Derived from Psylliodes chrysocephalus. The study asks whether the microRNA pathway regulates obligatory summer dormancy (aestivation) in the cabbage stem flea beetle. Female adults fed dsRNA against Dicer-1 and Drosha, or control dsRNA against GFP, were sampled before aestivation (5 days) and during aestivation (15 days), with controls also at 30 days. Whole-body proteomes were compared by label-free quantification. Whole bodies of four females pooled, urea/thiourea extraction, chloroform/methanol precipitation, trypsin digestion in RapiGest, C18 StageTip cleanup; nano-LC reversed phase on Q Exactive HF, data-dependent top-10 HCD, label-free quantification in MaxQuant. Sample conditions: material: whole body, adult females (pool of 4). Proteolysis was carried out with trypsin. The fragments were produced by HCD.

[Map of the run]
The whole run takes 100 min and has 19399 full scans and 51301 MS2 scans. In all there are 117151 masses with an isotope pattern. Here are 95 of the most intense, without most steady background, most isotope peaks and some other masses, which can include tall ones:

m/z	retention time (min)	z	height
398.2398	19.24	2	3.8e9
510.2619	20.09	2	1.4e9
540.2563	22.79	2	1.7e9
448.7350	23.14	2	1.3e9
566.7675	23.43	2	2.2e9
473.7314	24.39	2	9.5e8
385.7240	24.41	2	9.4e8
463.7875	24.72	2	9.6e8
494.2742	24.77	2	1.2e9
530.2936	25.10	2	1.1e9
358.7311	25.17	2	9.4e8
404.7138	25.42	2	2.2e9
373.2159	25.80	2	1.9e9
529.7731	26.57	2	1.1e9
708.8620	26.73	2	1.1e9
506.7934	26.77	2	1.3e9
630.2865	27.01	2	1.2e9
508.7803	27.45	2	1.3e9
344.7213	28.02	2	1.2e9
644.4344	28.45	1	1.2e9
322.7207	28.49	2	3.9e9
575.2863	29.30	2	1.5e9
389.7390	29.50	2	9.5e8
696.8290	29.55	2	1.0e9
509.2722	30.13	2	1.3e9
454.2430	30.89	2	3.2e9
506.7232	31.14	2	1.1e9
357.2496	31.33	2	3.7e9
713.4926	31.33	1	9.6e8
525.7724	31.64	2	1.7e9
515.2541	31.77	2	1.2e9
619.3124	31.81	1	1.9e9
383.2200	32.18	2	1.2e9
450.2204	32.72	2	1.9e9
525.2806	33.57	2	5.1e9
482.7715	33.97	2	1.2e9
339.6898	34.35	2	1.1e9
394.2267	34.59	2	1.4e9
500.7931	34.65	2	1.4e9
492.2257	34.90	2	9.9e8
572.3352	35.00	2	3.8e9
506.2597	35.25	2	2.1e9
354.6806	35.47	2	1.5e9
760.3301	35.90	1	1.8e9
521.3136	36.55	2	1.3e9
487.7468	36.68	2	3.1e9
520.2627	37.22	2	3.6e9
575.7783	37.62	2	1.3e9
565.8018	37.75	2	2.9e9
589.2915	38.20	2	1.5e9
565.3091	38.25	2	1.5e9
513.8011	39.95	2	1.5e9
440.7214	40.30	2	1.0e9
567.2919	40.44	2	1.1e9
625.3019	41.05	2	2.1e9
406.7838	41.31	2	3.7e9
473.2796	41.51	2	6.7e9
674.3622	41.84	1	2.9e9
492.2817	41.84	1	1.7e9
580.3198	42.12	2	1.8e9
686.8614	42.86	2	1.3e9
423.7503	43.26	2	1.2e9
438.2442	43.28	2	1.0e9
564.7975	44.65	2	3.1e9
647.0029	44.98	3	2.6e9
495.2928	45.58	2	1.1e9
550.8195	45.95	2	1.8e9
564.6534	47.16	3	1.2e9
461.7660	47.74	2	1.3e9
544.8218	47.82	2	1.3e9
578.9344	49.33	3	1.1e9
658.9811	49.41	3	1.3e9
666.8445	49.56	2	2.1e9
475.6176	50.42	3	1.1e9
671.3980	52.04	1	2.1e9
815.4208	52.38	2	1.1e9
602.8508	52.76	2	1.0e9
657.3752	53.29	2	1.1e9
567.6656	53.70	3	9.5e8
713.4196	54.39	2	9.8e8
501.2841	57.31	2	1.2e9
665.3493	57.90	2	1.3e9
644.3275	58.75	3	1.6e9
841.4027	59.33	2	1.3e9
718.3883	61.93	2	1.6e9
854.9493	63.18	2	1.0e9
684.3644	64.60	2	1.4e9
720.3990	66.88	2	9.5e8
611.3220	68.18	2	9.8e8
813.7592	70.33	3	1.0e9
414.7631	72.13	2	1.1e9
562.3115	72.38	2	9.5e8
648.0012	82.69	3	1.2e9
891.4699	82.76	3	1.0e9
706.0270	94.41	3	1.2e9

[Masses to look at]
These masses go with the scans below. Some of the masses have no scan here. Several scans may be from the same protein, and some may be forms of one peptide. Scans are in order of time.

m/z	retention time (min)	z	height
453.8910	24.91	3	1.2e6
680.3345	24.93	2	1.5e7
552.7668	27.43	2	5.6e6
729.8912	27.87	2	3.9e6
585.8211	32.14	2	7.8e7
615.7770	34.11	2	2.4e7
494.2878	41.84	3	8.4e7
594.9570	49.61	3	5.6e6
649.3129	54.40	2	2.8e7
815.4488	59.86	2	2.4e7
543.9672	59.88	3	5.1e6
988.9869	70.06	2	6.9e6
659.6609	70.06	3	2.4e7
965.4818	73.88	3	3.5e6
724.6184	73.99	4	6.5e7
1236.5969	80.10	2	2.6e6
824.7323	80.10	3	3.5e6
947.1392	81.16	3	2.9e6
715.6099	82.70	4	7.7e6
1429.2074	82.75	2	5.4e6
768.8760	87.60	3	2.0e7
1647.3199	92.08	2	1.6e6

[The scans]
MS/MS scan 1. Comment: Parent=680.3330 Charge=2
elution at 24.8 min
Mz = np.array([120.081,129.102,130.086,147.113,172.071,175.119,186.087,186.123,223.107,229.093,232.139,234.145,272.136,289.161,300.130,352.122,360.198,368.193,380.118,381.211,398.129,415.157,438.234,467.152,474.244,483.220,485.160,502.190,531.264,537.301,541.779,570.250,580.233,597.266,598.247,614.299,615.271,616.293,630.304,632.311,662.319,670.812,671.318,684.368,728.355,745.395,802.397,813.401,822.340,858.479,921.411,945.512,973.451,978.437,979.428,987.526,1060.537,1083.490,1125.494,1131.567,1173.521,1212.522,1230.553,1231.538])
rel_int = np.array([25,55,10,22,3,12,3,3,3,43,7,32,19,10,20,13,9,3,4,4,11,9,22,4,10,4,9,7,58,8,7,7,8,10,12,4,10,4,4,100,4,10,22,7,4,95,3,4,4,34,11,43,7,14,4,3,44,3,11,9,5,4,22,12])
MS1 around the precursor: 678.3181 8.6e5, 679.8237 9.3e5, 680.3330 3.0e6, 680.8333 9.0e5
Fragment matches:
120.081  immonium F
129.102  y1-H2O+
130.086  y1-NH3+
147.113  y1+
186.123  b2+
234.145  y2+
368.193  b4-H2O+
381.211  y3+
438.234  y4+
537.301  y5+
598.247  b11-NH3++
670.812  precursor-H2O++
671.318  precursor-NH3++
684.368  y6+
813.401  y7+
822.340  b7+
921.411  b8+
973.451  y8+
978.437  b9+
1125.494  b10+
1173.521  y10+
1212.522  b11+
1230.553  y11+
Candidate: KGAEC[+57.0215]EFVGFSK with an M+1 precursor - 0.90
From: Elongation factor Tu (PSYICH_LOCUS1584, A0A9P0G7E2)

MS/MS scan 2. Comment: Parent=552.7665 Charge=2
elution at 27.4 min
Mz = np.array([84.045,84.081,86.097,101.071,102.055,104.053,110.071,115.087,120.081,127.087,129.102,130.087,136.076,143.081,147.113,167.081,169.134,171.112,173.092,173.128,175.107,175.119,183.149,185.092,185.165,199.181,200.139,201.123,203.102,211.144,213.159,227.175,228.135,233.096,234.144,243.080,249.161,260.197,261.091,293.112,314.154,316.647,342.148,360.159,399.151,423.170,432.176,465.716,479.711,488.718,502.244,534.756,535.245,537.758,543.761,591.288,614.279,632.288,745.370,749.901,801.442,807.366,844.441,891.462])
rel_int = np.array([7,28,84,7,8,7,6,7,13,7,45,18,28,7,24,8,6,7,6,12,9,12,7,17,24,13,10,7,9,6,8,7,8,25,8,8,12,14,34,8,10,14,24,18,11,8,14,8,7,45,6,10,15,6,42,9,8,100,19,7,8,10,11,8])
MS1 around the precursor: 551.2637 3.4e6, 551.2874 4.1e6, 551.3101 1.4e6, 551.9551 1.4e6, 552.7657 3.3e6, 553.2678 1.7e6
Fragment matches:
84.045  immonium E-H2O
84.081  immonium K-NH3
86.097  immonium L/I
102.055  a1+
104.053  immonium M
129.102  y1-H2O+
130.087  y1-NH3+
147.113  y1+
183.149  LP-CO internal
185.165  VL-CO internal
211.144  LP internal
213.159  VL internal
233.096  a2+
234.144  y2+
243.080  b2-H2O+
261.091  b2+
316.647  y6++
342.148  b3-H2O+
360.159  b3+
399.151  PGED internal
543.761  precursor-H2O++
614.279  y6-H2O+
632.288  y6+
745.370  y7+
844.441  y8+
Candidate: EMVLPGEDSK - 0.99
From: Elongation factor Tu (PSYICH_LOCUS1584, A0A9P0G7E2)

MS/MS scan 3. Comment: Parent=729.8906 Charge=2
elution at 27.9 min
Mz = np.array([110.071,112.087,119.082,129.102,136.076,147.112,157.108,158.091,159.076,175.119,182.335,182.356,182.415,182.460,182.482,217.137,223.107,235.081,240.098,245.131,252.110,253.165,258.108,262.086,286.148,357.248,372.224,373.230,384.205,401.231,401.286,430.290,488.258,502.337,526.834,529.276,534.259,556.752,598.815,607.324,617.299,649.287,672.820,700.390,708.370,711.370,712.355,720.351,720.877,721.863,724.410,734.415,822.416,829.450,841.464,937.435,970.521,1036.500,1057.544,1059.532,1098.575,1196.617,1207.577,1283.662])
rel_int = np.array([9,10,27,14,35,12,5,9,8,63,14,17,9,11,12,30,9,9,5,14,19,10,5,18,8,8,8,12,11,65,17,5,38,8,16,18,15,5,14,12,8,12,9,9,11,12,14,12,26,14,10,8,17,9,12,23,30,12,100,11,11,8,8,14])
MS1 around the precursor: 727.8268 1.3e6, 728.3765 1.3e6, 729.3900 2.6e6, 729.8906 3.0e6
Fragment matches:
112.087  immonium R-NH3
157.108  y1-H2O+
158.091  y1-NH3+
175.119  y1+
217.137  a2+
240.098  EQ-H2O internal
245.131  b2+
258.108  EQ internal
286.148  y2-NH3+
384.205  b3-NH3+
401.231  b3+
488.258  y4+
529.276  y9++
598.815  y10-NH3++
607.324  y10++
617.299  y5+
711.370  b6-NH3+
720.877  precursor-NH3++
829.450  y7+
841.464  b7+
970.521  b8+
1057.544  y9+
1098.575  b9+
1196.617  y10-NH3+
1283.662  b11+
Candidate: MLRPMVLEQGQR with an M+1 precursor - 0.99
From: Elongation factor Tu (PSYICH_LOCUS1584, A0A9P0G7E2)

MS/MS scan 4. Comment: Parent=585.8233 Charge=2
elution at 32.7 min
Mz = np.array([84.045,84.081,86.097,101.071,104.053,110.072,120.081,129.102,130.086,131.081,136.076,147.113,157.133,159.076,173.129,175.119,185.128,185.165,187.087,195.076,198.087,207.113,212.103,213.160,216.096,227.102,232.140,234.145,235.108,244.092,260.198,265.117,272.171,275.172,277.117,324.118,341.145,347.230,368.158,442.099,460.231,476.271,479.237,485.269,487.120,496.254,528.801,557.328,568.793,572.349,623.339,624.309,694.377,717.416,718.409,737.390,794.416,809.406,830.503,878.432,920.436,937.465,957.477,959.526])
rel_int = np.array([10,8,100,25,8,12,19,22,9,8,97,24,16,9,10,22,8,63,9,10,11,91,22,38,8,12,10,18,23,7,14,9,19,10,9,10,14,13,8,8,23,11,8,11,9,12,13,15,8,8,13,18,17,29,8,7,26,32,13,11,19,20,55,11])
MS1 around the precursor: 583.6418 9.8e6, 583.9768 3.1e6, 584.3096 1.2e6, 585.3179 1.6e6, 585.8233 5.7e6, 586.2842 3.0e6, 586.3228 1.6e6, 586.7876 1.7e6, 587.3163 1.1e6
Fragment matches:
84.045  immonium E-H2O
84.081  immonium K-NH3
86.097  immonium L/I
129.102  y1-H2O+
130.086  y1-NH3+
147.113  y1+
195.076  b2-NH3+
212.103  b2+
260.198  y2+
324.118  b3-NH3+
341.145  b3+
528.801  y10++
717.416  y7+
830.503  y8+
959.526  y9+
Candidate: NPEIGSEAILK - 0.90
From: Elongation factor Tu (PSYICH_LOCUS1584, A0A9P0G7E2)
Probable co-eluting peptide: AYQDAFEISK (2+), giving y2+ 234.145, b2+ 235.108, y3+ 347.230, y4+ 476.271, y5+ 623.339, y6+ 694.377, y7+ 809.406, y8+ 937.465

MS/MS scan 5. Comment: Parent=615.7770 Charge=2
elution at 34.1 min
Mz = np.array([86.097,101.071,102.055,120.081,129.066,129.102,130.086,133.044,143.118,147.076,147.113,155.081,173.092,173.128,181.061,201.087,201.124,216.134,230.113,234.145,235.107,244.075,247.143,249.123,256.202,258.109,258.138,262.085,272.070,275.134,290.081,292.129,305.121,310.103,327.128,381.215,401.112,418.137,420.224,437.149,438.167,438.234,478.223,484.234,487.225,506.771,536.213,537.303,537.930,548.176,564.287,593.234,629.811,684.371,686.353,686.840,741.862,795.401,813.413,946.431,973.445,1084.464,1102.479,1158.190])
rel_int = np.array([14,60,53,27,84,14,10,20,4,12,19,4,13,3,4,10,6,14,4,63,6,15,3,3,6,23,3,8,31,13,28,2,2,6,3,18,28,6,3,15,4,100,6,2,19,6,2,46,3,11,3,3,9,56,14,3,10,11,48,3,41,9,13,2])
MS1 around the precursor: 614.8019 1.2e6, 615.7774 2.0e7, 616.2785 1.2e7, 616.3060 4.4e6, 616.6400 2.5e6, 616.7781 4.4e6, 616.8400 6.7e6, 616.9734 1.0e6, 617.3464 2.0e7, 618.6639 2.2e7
Fragment matches:
101.071  a2+
102.055  immonium E
120.081  immonium F
129.066  b2+
129.102  y1-H2O+
130.086  y1-NH3+
133.044  immonium C(cam)
147.113  y1+
173.092  AE-CO internal
201.087  AE internal
216.134  y2-H2O+
230.113  a3+
234.145  y2+
235.107  FS internal
247.143  FV internal
258.109  b3+
262.085  EC[+57.0215]-CO internal
272.070  EC[+57.0215]-H2O internal
290.081  EC[+57.0215] internal
292.129  GFS internal
381.215  y3+
418.137  b4+
420.224  y4-H2O+
437.149  C[+57.0215]EF internal
438.234  y4+
478.223  y8-H2O++
487.225  y8++
536.213  C[+57.0215]EFV internal
537.303  y5+
684.371  y6+
795.401  y7-H2O+
813.413  y7+
973.445  y8+
1102.479  y9+
Candidate: GAEC[+57.0215]EFVGFSK - 0.99
From: Elongation factor Tu (PSYICH_LOCUS1584, A0A9P0G7E2)

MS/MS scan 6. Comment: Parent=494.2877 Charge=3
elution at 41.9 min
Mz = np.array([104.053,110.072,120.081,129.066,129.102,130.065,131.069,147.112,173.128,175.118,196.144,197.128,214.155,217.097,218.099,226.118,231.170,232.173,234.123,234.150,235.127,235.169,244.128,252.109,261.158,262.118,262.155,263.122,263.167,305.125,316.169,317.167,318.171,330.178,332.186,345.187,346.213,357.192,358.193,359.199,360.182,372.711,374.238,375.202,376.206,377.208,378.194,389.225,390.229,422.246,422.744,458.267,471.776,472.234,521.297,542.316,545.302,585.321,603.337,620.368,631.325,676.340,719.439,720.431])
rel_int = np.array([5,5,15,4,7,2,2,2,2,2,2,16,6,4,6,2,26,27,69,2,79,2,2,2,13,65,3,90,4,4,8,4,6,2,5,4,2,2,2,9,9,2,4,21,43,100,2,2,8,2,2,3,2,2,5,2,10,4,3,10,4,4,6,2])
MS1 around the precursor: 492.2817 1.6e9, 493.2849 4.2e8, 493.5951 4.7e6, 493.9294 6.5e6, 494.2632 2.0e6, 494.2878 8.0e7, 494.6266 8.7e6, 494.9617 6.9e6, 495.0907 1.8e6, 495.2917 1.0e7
Fragment matches:
110.072  immonium H
120.081  immonium F
129.102  y1-H2O+
147.112  y1+
214.155  a2+
244.128  y2-NH3+
261.158  y2+
316.169  b6-H2O++
372.711  b7-H2O++
374.238  y3+
422.246  b8-H2O++
422.744  b8-H2O++ isotope
471.776  b9-H2O++
521.297  y4+
542.316  y9++
545.302  b10-H2O++
603.337  y5-NH3+
620.368  y5+
631.325  b6-H2O+
719.439  y6+
Candidate: QIGVNHIVVFINK - 0.50; something unlisted - 0.50
From: Elongation factor Tu (PSYICH_LOCUS1584, A0A9P0G7E2), if the peptide is right

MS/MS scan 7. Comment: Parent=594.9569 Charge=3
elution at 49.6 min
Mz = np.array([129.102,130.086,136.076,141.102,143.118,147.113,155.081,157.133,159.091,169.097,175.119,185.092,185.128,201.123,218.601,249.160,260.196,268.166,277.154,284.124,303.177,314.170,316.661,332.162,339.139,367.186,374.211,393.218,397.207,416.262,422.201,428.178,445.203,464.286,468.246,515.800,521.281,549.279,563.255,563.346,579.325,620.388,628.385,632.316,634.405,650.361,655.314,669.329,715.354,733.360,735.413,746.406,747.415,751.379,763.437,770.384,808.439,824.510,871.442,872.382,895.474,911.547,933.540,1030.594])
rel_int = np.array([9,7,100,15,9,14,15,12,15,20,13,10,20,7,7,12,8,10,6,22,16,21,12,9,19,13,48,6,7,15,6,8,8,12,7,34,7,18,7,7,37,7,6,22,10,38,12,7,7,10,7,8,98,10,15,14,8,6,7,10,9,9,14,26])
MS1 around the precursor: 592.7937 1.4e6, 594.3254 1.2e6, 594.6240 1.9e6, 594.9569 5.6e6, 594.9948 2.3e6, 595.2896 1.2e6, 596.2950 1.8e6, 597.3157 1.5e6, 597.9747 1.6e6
Fragment matches: no assignments
Candidate: no peptide assigned
A peptide near this m/z would explain some peaks: HGSGPLTTPGIEAVGFIK (3+), giving y1+ 147.113, y2+ 260.196, b4+ 339.139, y4+ 464.286, b6+ 549.279, b8+ 751.379, y7+ 763.437, y9+ 933.540, y10+ 1030.594

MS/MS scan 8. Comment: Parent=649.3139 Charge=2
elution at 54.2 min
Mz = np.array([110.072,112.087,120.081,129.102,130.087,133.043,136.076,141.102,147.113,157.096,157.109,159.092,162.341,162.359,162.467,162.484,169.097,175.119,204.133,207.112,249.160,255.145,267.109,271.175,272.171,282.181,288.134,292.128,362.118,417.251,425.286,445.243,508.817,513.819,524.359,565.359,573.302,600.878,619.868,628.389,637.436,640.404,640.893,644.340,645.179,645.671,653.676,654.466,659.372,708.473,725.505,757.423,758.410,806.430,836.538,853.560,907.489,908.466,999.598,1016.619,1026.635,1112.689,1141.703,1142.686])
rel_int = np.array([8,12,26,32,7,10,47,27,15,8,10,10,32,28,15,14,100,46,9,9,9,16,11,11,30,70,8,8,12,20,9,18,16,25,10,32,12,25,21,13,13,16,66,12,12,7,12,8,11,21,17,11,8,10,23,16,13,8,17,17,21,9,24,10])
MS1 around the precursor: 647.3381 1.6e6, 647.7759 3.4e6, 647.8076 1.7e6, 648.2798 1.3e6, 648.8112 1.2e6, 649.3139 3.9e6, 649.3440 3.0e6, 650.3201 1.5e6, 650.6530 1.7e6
Fragment matches: no assignments
Candidate: no reliable match

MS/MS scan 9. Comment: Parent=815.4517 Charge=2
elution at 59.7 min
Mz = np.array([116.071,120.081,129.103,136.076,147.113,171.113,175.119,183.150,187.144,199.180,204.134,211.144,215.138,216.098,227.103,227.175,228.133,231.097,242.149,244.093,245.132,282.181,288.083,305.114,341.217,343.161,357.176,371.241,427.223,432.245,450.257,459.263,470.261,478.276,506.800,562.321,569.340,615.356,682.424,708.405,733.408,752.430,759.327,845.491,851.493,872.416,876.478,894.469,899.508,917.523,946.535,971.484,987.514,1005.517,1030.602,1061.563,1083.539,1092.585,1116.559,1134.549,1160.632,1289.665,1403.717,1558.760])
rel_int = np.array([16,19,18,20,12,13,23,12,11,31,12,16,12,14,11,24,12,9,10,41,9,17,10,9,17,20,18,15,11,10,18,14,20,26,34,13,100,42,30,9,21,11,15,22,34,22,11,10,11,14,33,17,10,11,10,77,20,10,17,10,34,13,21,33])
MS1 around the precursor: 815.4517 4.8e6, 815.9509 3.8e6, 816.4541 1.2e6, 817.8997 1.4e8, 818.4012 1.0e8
Fragment matches:
136.076  immonium Y
175.119  y1+
199.180  a2+
227.175  b2+
341.217  b3+
343.161  NEV internal
357.176  LNE internal
371.241  y3+
470.261  b4+
682.424  y6+
845.491  y7+
946.535  y8+
1160.632  y10+
1289.665  y11+
1403.717  y12+
Candidate: LLNEVDTYIPTPVR - 0.90
From: Elongation factor Tu (PSYICH_LOCUS1584, A0A9P0G7E2)

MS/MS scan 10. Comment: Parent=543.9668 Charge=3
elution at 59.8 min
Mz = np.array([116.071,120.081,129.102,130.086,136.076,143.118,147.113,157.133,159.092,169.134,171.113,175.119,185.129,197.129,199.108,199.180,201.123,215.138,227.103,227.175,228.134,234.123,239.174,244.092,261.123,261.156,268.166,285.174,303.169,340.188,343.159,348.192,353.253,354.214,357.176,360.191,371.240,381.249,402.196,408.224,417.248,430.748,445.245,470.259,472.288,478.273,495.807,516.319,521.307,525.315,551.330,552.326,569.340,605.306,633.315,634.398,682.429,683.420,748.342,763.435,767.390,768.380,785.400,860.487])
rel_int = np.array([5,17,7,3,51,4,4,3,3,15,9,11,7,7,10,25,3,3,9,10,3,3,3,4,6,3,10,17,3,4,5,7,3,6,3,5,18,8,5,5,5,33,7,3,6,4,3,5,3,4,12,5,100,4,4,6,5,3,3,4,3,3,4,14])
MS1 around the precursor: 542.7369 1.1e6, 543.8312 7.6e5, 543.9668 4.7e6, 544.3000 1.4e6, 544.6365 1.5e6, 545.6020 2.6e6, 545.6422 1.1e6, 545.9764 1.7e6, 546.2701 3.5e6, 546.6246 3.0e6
The same neutral mass as scan 9, at another charge and at about the same time. The peaks in common include that scan's b2+, b4+, y1+, y3+ and y6+.
Fragment matches:
136.076  immonium Y
169.134  PV-CO internal
171.113  PT-CO internal
175.119  y1+
197.129  PV internal
199.108  PT internal
199.180  a2+
227.175  b2+
228.134  y4-NH3++
244.092  NE internal
285.174  y5++
343.159  NEV internal
354.214  y3-NH3+
357.176  LNE internal
371.240  y3+
470.259  b4+
472.288  y4+
551.330  y5-H2O+
682.429  y6+
767.390  b7-H2O+
768.380  b7-NH3+
785.400  b7+
Candidate: LLNEVDTYIPTPVR - 0.99
From: Elongation factor Tu (PSYICH_LOCUS1584, A0A9P0G7E2)

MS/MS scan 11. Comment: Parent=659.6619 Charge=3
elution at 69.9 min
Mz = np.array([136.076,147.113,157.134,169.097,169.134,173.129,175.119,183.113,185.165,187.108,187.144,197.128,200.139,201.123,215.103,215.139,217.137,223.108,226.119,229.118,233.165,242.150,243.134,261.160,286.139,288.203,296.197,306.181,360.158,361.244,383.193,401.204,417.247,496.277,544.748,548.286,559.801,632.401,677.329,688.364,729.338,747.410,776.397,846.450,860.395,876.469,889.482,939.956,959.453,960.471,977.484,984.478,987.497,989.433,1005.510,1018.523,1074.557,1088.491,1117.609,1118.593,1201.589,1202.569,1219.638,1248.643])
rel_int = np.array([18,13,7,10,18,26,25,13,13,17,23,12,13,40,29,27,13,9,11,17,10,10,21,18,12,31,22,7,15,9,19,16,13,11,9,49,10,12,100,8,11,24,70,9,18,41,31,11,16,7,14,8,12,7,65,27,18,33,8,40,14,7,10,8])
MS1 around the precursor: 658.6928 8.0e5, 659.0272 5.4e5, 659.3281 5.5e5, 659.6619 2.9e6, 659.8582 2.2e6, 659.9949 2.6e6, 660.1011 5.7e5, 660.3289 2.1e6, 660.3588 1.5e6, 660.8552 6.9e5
Fragment matches:
175.119  y1+
187.108  a2+
201.123  VE-CO internal
215.103  b2+
215.139  EL-CO internal
229.118  VE internal
243.134  EL internal
286.139  b3+
288.203  y2+
360.158  EMV internal
417.247  y3+
544.748  b10++
548.286  y4+
677.329  y5+
729.338  b7+
776.397  y6+
860.395  b8+
889.482  y7+
959.453  b9+
1018.523  y8+
1088.491  b10+
1117.609  y9+
1201.589  b11+
1248.643  y10+
Candidate: VDAADKEMVELVEMEIR - 0.99
From: Elongation factor Tu (PSYICH_LOCUS1584, A0A9P0G7E2)

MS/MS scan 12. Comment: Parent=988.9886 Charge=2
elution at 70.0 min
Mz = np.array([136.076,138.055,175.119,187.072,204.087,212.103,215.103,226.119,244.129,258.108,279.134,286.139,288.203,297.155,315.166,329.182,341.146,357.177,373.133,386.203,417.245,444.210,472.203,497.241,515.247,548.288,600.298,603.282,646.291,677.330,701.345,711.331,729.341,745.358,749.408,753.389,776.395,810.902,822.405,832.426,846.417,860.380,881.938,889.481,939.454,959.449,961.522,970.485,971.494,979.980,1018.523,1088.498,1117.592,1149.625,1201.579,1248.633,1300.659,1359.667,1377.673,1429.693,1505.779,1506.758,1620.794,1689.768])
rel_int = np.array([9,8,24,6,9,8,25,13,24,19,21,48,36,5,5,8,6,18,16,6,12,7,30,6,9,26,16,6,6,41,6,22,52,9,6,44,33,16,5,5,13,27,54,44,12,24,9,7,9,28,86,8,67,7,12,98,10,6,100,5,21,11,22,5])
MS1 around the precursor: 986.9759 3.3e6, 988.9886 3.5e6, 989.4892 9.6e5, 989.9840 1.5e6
The same neutral mass as scan 11, at another charge and at about the same time. Recurring here: that scan's y3+, y4+, y5+, y6+, y7+, y8+, y9+ and y10+.
Fragment matches:
175.119  y1+
187.072  DA internal
215.103  b2+
244.129  DK internal
258.108  DAA internal
286.139  b3+
288.203  y2+
315.166  ADK internal
329.182  a4+
357.177  b4+
373.133  DAAD internal
386.203  AADK internal
417.245  y3+
444.210  a5+
472.203  b5+
548.288  y4+
600.298  b6+
677.330  y5+
701.345  a7+
711.331  b7-H2O+
729.341  b7+
753.389  y12++
776.395  y6+
810.902  y13++
846.417  y14++
860.380  b8+
881.938  y15++
889.481  y7+
939.454  y16++
959.449  b9+
979.980  precursor-H2O++
1018.523  y8+
1088.498  b10+
1117.592  y9+
1201.579  b11+
1248.633  y10+
1359.667  y11-H2O+
1377.673  y11+
1429.693  b13+
1505.779  y12+
1620.794  y13+
1689.768  b15+
Candidate: VDAADKEMVELVEMEIR - 0.99
From: Elongation factor Tu (PSYICH_LOCUS1584, A0A9P0G7E2)

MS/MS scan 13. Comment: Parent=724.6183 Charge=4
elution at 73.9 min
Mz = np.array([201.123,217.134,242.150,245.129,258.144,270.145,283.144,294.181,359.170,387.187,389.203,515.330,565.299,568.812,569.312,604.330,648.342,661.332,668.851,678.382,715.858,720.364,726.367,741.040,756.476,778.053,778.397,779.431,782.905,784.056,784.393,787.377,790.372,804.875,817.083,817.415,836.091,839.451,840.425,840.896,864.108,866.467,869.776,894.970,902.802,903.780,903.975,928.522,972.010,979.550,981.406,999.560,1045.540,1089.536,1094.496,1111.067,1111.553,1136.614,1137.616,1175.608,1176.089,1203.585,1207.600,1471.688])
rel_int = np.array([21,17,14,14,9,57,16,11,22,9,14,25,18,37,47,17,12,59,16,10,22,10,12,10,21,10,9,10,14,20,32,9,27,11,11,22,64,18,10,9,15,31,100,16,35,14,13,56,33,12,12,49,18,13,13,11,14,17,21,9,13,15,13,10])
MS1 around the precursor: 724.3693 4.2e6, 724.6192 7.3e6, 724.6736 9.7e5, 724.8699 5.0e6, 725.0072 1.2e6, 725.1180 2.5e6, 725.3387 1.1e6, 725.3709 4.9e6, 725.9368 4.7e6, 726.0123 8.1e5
Fragment matches:
201.123  TV internal
242.150  QL internal
258.144  VTG internal
270.145  b3-H2O+
387.187  TGVE internal
389.203  b4+
515.330  y5+
568.812  y11++
569.312  y11++ isotope
604.330  y12++
648.342  y18+++
668.851  y13++
726.367  y14++
741.040  y20+++
756.476  y7+
782.905  y15++
784.056  y21+++
784.393  y21+++ isotope
817.083  y22+++
817.415  y22+++ isotope
836.091  y23+++
839.451  y16++
869.776  y24+++
894.970  y17-NH3++
902.802  y25+++
928.522  y9+
972.010  y18++
999.560  y10+
1045.540  y19++
1111.067  y20++
1136.614  y11+
1137.616  y11+ isotope
Candidate: STVTGVEMFHQLLDEAHAGDQIGALVR with an M+1 precursor - 0.99
From: Elongation factor Tu (PSYICH_LOCUS1584, A0A9P0G7E2)

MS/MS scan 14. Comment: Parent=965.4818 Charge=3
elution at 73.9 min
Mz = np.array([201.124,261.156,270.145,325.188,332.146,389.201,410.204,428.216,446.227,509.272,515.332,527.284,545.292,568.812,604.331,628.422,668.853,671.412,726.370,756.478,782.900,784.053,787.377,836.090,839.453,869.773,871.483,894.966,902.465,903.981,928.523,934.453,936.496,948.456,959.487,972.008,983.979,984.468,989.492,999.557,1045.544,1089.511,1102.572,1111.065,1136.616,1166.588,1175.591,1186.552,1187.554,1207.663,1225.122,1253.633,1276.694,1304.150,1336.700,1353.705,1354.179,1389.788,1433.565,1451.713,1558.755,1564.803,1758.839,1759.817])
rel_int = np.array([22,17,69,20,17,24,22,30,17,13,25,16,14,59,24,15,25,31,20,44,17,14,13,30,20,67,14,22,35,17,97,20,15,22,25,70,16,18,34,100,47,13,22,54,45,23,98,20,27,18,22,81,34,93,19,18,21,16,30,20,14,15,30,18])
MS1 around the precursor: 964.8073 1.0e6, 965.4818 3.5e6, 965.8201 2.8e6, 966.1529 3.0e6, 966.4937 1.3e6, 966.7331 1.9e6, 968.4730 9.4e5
Fragment matches:
201.124  TV internal
270.145  b3-H2O+
389.201  b4+
428.216  b5-H2O+
446.227  b5+
515.332  y5+
527.284  b6-H2O+
545.292  b6+
568.812  y11++
604.331  y12++
628.422  y6+
668.853  y13++
726.370  y14++
756.478  y7+
782.900  y15++
787.377  b8-H2O+
839.453  y16++
869.773  y24+++
894.966  y17-NH3++
928.523  y9+
948.456  b17++
959.487  precursor-H2O+++
972.008  y18++
983.979  b18++
999.557  y10+
1045.544  y19++
1089.511  b10+
1111.065  y20++
1136.616  y11+
1166.588  y21-H2O++
1175.591  y21++
1207.663  y12+
1225.122  y22++
1253.633  y23++
1304.150  y24++
1336.700  y13+
1353.705  y25++
1451.713  y14+
1558.755  b14+
1564.803  y15+
1758.839  b16+
Candidate: STVTGVEMFHQLLDEAHAGDQIGALVR - 0.90
From: Elongation factor Tu (PSYICH_LOCUS1584, A0A9P0G7E2)

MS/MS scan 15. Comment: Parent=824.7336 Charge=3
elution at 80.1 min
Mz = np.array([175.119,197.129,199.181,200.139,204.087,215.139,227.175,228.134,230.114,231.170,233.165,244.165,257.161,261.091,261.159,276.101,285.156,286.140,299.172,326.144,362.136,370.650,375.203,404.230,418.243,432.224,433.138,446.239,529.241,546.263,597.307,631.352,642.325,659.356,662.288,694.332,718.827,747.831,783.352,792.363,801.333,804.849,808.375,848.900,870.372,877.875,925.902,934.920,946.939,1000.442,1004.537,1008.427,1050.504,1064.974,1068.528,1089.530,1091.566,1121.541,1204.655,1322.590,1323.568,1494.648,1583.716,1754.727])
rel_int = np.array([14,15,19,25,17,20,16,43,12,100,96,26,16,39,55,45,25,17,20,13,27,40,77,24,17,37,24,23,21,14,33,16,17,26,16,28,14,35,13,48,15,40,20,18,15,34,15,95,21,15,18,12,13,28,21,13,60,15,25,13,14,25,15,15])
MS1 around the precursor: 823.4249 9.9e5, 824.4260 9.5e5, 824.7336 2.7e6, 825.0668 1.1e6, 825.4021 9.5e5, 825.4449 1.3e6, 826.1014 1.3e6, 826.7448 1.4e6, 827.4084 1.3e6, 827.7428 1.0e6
Fragment matches:
231.170  y2+
233.165  a2+
261.159  b2+
286.140  IGD internal
375.203  b3+
433.138  GDME internal
694.332  PSQMHL internal
718.827  b13-H2O++
783.352  b14-H2O++
792.363  b14++
848.900  b15++
934.920  b17++
1000.442  b18++
1064.974  b19++
1068.528  b9+
1583.716  b14+
Candidate: FINPSQMHLPSDSEIGDMEIIV - 0.90
From: NADH dehydrogenase [ubiquinone] 1 beta subcomplex subunit 11, mitochondrial (PSYICH_LOCUS2101, A0A9P0CDV6)

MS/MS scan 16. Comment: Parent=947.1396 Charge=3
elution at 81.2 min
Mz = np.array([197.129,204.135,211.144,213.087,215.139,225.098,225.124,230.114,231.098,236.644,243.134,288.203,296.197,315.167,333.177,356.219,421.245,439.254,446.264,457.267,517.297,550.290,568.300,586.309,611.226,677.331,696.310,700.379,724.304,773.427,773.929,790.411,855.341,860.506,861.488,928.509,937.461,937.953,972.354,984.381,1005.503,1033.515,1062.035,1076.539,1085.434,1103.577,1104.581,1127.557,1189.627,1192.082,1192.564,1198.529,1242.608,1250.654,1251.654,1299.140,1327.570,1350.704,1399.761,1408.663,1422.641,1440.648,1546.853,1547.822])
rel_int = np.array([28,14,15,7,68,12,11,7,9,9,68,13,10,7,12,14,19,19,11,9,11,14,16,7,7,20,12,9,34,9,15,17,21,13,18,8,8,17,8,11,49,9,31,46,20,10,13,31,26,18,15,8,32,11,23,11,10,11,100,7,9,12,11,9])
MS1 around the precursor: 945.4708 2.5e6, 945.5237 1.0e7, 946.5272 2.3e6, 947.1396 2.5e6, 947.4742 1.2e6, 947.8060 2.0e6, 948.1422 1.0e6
Fragment matches:
204.135  y2+
211.144  IP internal
213.087  TE-H2O internal
215.139  a2+
225.124  b2-H2O+
231.098  TE internal
243.134  b2+
315.167  y3-H2O+
333.177  y3+
356.219  b3+
439.254  b4-H2O+
446.264  y4+
457.267  b4+
517.297  y5+
568.300  b5-H2O+
586.309  b5+
677.331  y6+
700.379  y14++
790.411  y7+
937.461  b18-H2O++
1005.503  y10+
1033.515  y20++
1062.035  y21++
1076.539  y11+
1127.557  y22++
1189.627  y12+
1192.082  y23++
1242.608  y24++
1299.140  y25++
1327.570  b12+
1399.761  y14+
1422.641  b13-H2O+
1440.648  b13+
Candidate: ELLTEMGFDGD[-18.0106]HIPIIAGSALC[+57.0215]ALEGK - 0.45; ELLTEMGFD[-18.0106]GDHIPIIAGSALC[+57.0215]ALEGK - 0.40; something unlisted - 0.15
Positional isomers that this scan does not fully resolve.
From: Elongation factor Tu (PSYICH_LOCUS1584, A0A9P0G7E2)

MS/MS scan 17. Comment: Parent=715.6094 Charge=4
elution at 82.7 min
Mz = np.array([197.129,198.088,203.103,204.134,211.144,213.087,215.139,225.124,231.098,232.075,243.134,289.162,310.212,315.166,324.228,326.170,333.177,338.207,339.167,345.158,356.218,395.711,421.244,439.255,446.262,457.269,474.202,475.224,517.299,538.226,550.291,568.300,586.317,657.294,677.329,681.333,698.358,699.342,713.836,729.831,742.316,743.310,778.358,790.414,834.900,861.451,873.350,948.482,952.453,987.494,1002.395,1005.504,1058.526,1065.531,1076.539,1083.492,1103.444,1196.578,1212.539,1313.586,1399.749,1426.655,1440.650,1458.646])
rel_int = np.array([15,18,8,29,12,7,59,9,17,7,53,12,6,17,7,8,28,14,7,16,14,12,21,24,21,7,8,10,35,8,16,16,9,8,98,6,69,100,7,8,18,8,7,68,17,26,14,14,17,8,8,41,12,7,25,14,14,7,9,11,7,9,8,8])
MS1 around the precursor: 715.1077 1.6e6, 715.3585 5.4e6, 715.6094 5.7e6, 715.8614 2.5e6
Fragment matches:
203.103  TE-CO internal
204.134  y2+
211.144  IP internal
213.087  TE-H2O internal
215.139  a2+
225.124  b2-H2O+
231.098  TE internal
232.075  C[+57.0215]A internal
243.134  b2+
315.166  y3-H2O+
324.228  IPI internal
333.177  y3+
338.207  b3-H2O+
339.167  y6++
345.158  ALC[+57.0215] internal
356.218  b3+
395.711  y7++
439.255  b4-H2O+
446.262  y4+
457.269  b4+
474.202  C[+57.0215]ALE internal
475.224  LTEM internal
517.299  y5+
568.300  b5-H2O+
677.329  y6+
699.342  b6-H2O+
729.831  b13++
778.358  b14++
790.414  y7+
834.900  b15++
861.451  y8+
948.482  y9+
987.494  y10-H2O+
1005.504  y10+
1058.526  y11-H2O+
1076.539  y11+
1399.749  y14+
1440.650  b13-H2O+
1458.646  b13+
Candidate: ELLTEMGFDGDHIPIIAGSALC[+57.0215]ALEGK with an M+2 precursor - 0.99
From: Elongation factor Tu (PSYICH_LOCUS1584, A0A9P0G7E2)

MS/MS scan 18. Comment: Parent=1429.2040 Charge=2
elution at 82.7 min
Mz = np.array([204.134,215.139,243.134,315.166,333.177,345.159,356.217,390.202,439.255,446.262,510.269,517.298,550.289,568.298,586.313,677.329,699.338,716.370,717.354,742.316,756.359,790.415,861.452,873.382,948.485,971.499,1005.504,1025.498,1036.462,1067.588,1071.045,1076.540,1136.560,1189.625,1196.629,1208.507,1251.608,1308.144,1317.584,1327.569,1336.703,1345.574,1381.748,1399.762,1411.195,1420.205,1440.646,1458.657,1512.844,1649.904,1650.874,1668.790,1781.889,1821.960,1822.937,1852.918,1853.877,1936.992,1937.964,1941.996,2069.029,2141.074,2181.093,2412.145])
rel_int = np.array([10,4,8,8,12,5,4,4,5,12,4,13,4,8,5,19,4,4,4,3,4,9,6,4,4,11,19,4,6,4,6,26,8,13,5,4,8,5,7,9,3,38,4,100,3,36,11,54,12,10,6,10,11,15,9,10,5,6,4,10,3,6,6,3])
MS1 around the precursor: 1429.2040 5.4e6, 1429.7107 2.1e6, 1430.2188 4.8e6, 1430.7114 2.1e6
Fragment matches:
204.134  y2+
215.139  a2+
243.134  b2+
315.166  y3-H2O+
333.177  y3+
345.159  ALC[+57.0215] internal
356.217  b3+
439.255  b4-H2O+
446.262  y4+
517.298  y5+
568.298  b5-H2O+
586.313  b5+
677.329  y6+
699.338  b6-H2O+
717.354  b6+
756.359  b7-H2O+
790.415  y7+
861.452  y8+
948.485  y9+
1005.504  y10+
1025.498  b20-H2O++
1036.462  b9+
1071.045  y21++
1076.540  y11+
1136.560  y22++
1189.625  y12+
1208.507  b11+
1251.608  y24++
1308.144  y25++
1317.584  a12+
1327.569  b12-H2O+
1345.574  b12+
1381.748  y14-H2O+
1399.762  y14+
1420.205  precursor-H2O++
1440.646  b13-H2O+
1458.657  b13+
1512.844  y15+
1649.904  y16+
1668.790  b15+
1781.889  b16+
1821.960  y18+
1852.918  b17+
1936.992  y19+
2141.074  y21+
2181.093  b21+
2412.145  b23+
Candidate: ELLTEMGFDGDHIPIIAGSALC[+57.0215]ALEGK - 0.99
From: Elongation factor Tu (PSYICH_LOCUS1584, A0A9P0G7E2)

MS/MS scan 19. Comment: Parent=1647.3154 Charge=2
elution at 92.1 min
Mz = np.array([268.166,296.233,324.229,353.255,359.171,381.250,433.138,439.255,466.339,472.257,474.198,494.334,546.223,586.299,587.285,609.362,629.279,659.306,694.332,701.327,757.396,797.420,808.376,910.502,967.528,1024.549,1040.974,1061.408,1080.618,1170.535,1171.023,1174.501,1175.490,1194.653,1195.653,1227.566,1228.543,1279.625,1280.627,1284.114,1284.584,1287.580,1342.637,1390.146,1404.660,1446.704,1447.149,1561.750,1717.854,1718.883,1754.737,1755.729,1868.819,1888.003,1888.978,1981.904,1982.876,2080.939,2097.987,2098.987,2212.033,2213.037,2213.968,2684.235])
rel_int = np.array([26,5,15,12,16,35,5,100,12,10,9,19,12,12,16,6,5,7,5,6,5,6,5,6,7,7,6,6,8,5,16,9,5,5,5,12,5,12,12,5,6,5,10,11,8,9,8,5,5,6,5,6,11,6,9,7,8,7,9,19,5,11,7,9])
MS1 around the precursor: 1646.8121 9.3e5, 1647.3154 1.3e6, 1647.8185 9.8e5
Fragment matches:
268.166  b3+
324.229  LPL internal
353.255  a4+
359.171  PNF internal
381.250  b4+
433.138  GDME internal
439.255  PLID internal
466.339  a5+
472.257  PNFI internal
474.198  DPNF internal
494.334  b5+
586.299  PNFIN internal
609.362  b6+
629.279  PSDSEI internal
967.528  b9+
1040.974  y19-H2O++
1080.618  b10+
1194.653  b11+
1195.653  b11+ isotope
1342.637  y24++
1404.660  y13+
1561.750  y28++
1888.978  b17+
2080.939  y19-H2O+
2098.987  y19+
2213.037  y20+
2684.235  y24+
Candidate: GLPLIDPNFINPSQ[+0.9840]MHLPSDSEIGDMEIIV with an M+1 precursor - 0.60; GLPLIDPNFIN[+0.9840]PSQMHLPSDSEIGDMEIIV with an M+1 precursor - 0.25; something unlisted - 0.15
From: NADH dehydrogenase [ubiquinone] 1 beta subcomplex subunit 11, mitochondrial (PSYICH_LOCUS2101, A0A9P0CDV6)

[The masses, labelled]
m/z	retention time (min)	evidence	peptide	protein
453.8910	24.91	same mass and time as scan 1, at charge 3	KGAEC[+57.0215]EFVGFSK with an M+1 precursor	Elongation factor Tu (A0A9P0G7E2)
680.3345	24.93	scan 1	KGAEC[+57.0215]EFVGFSK with an M+1 precursor	Elongation factor Tu (A0A9P0G7E2)
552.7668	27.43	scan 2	EMVLPGEDSK	Elongation factor Tu (A0A9P0G7E2)
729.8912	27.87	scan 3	MLRPMVLEQGQR with an M+1 precursor	Elongation factor Tu (A0A9P0G7E2)
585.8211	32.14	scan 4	NPEIGSEAILK	Elongation factor Tu (A0A9P0G7E2)
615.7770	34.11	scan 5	GAEC[+57.0215]EFVGFSK	Elongation factor Tu (A0A9P0G7E2)
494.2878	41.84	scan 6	QIGVNHIVVFINK (uncertain)	Elongation factor Tu (A0A9P0G7E2), if the peptide is right
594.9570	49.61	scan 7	unlabelled	-
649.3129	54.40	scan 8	unlabelled	-
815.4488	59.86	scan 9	LLNEVDTYIPTPVR	Elongation factor Tu (A0A9P0G7E2)
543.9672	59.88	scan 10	LLNEVDTYIPTPVR	Elongation factor Tu (A0A9P0G7E2)
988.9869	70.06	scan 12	VDAADKEMVELVEMEIR	Elongation factor Tu (A0A9P0G7E2)
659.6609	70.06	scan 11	VDAADKEMVELVEMEIR	Elongation factor Tu (A0A9P0G7E2)
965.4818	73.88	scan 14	STVTGVEMFHQLLDEAHAGDQIGALVR	Elongation factor Tu (A0A9P0G7E2)
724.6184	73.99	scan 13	STVTGVEMFHQLLDEAHAGDQIGALVR with an M+1 precursor	Elongation factor Tu (A0A9P0G7E2)
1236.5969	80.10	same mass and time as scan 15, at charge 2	FINPSQMHLPSDSEIGDMEIIV	NADH dehydrogenase [ubiquinone] 1 beta subcomplex subunit 11, mitochondrial (A0A9P0CDV6)
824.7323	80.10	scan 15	FINPSQMHLPSDSEIGDMEIIV	NADH dehydrogenase [ubiquinone] 1 beta subcomplex subunit 11, mitochondrial (A0A9P0CDV6)
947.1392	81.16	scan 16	ELLTEMGFDGD[-18.0106]HIPIIAGSALC[+57.0215]ALEGK (site uncertain)	Elongation factor Tu (A0A9P0G7E2)
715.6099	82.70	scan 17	ELLTEMGFDGDHIPIIAGSALC[+57.0215]ALEGK with an M+2 precursor	Elongation factor Tu (A0A9P0G7E2)
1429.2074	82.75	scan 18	ELLTEMGFDGDHIPIIAGSALC[+57.0215]ALEGK	Elongation factor Tu (A0A9P0G7E2)
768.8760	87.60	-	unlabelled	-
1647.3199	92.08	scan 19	GLPLIDPNFINPSQ[+0.9840]MHLPSDSEIGDMEIIV with an M+1 precursor (uncertain)	NADH dehydrogenase [ubiquinone] 1 beta subcomplex subunit 11, mitochondrial (A0A9P0CDV6)

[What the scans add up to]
- Scans 1, 2, 3, 4, 5, 9, 10, 11, 12, 13, 14, 16, 17 and 18: 9 peptides of Elongation factor Tu (PSYICH_LOCUS1584, A0A9P0G7E2). These scans cover residues 188-256, 290-301, 305-331, 399-408 and 413-424 of its 469 residues. Scan 6 may belong here too.
- Scans 15 and 19: 2 peptides of NADH dehydrogenase [ubiquinone] 1 beta subcomplex subunit 11, mitochondrial (PSYICH_LOCUS2101, A0A9P0CDV6). These scans cover residues 109-138 of its 138 residues.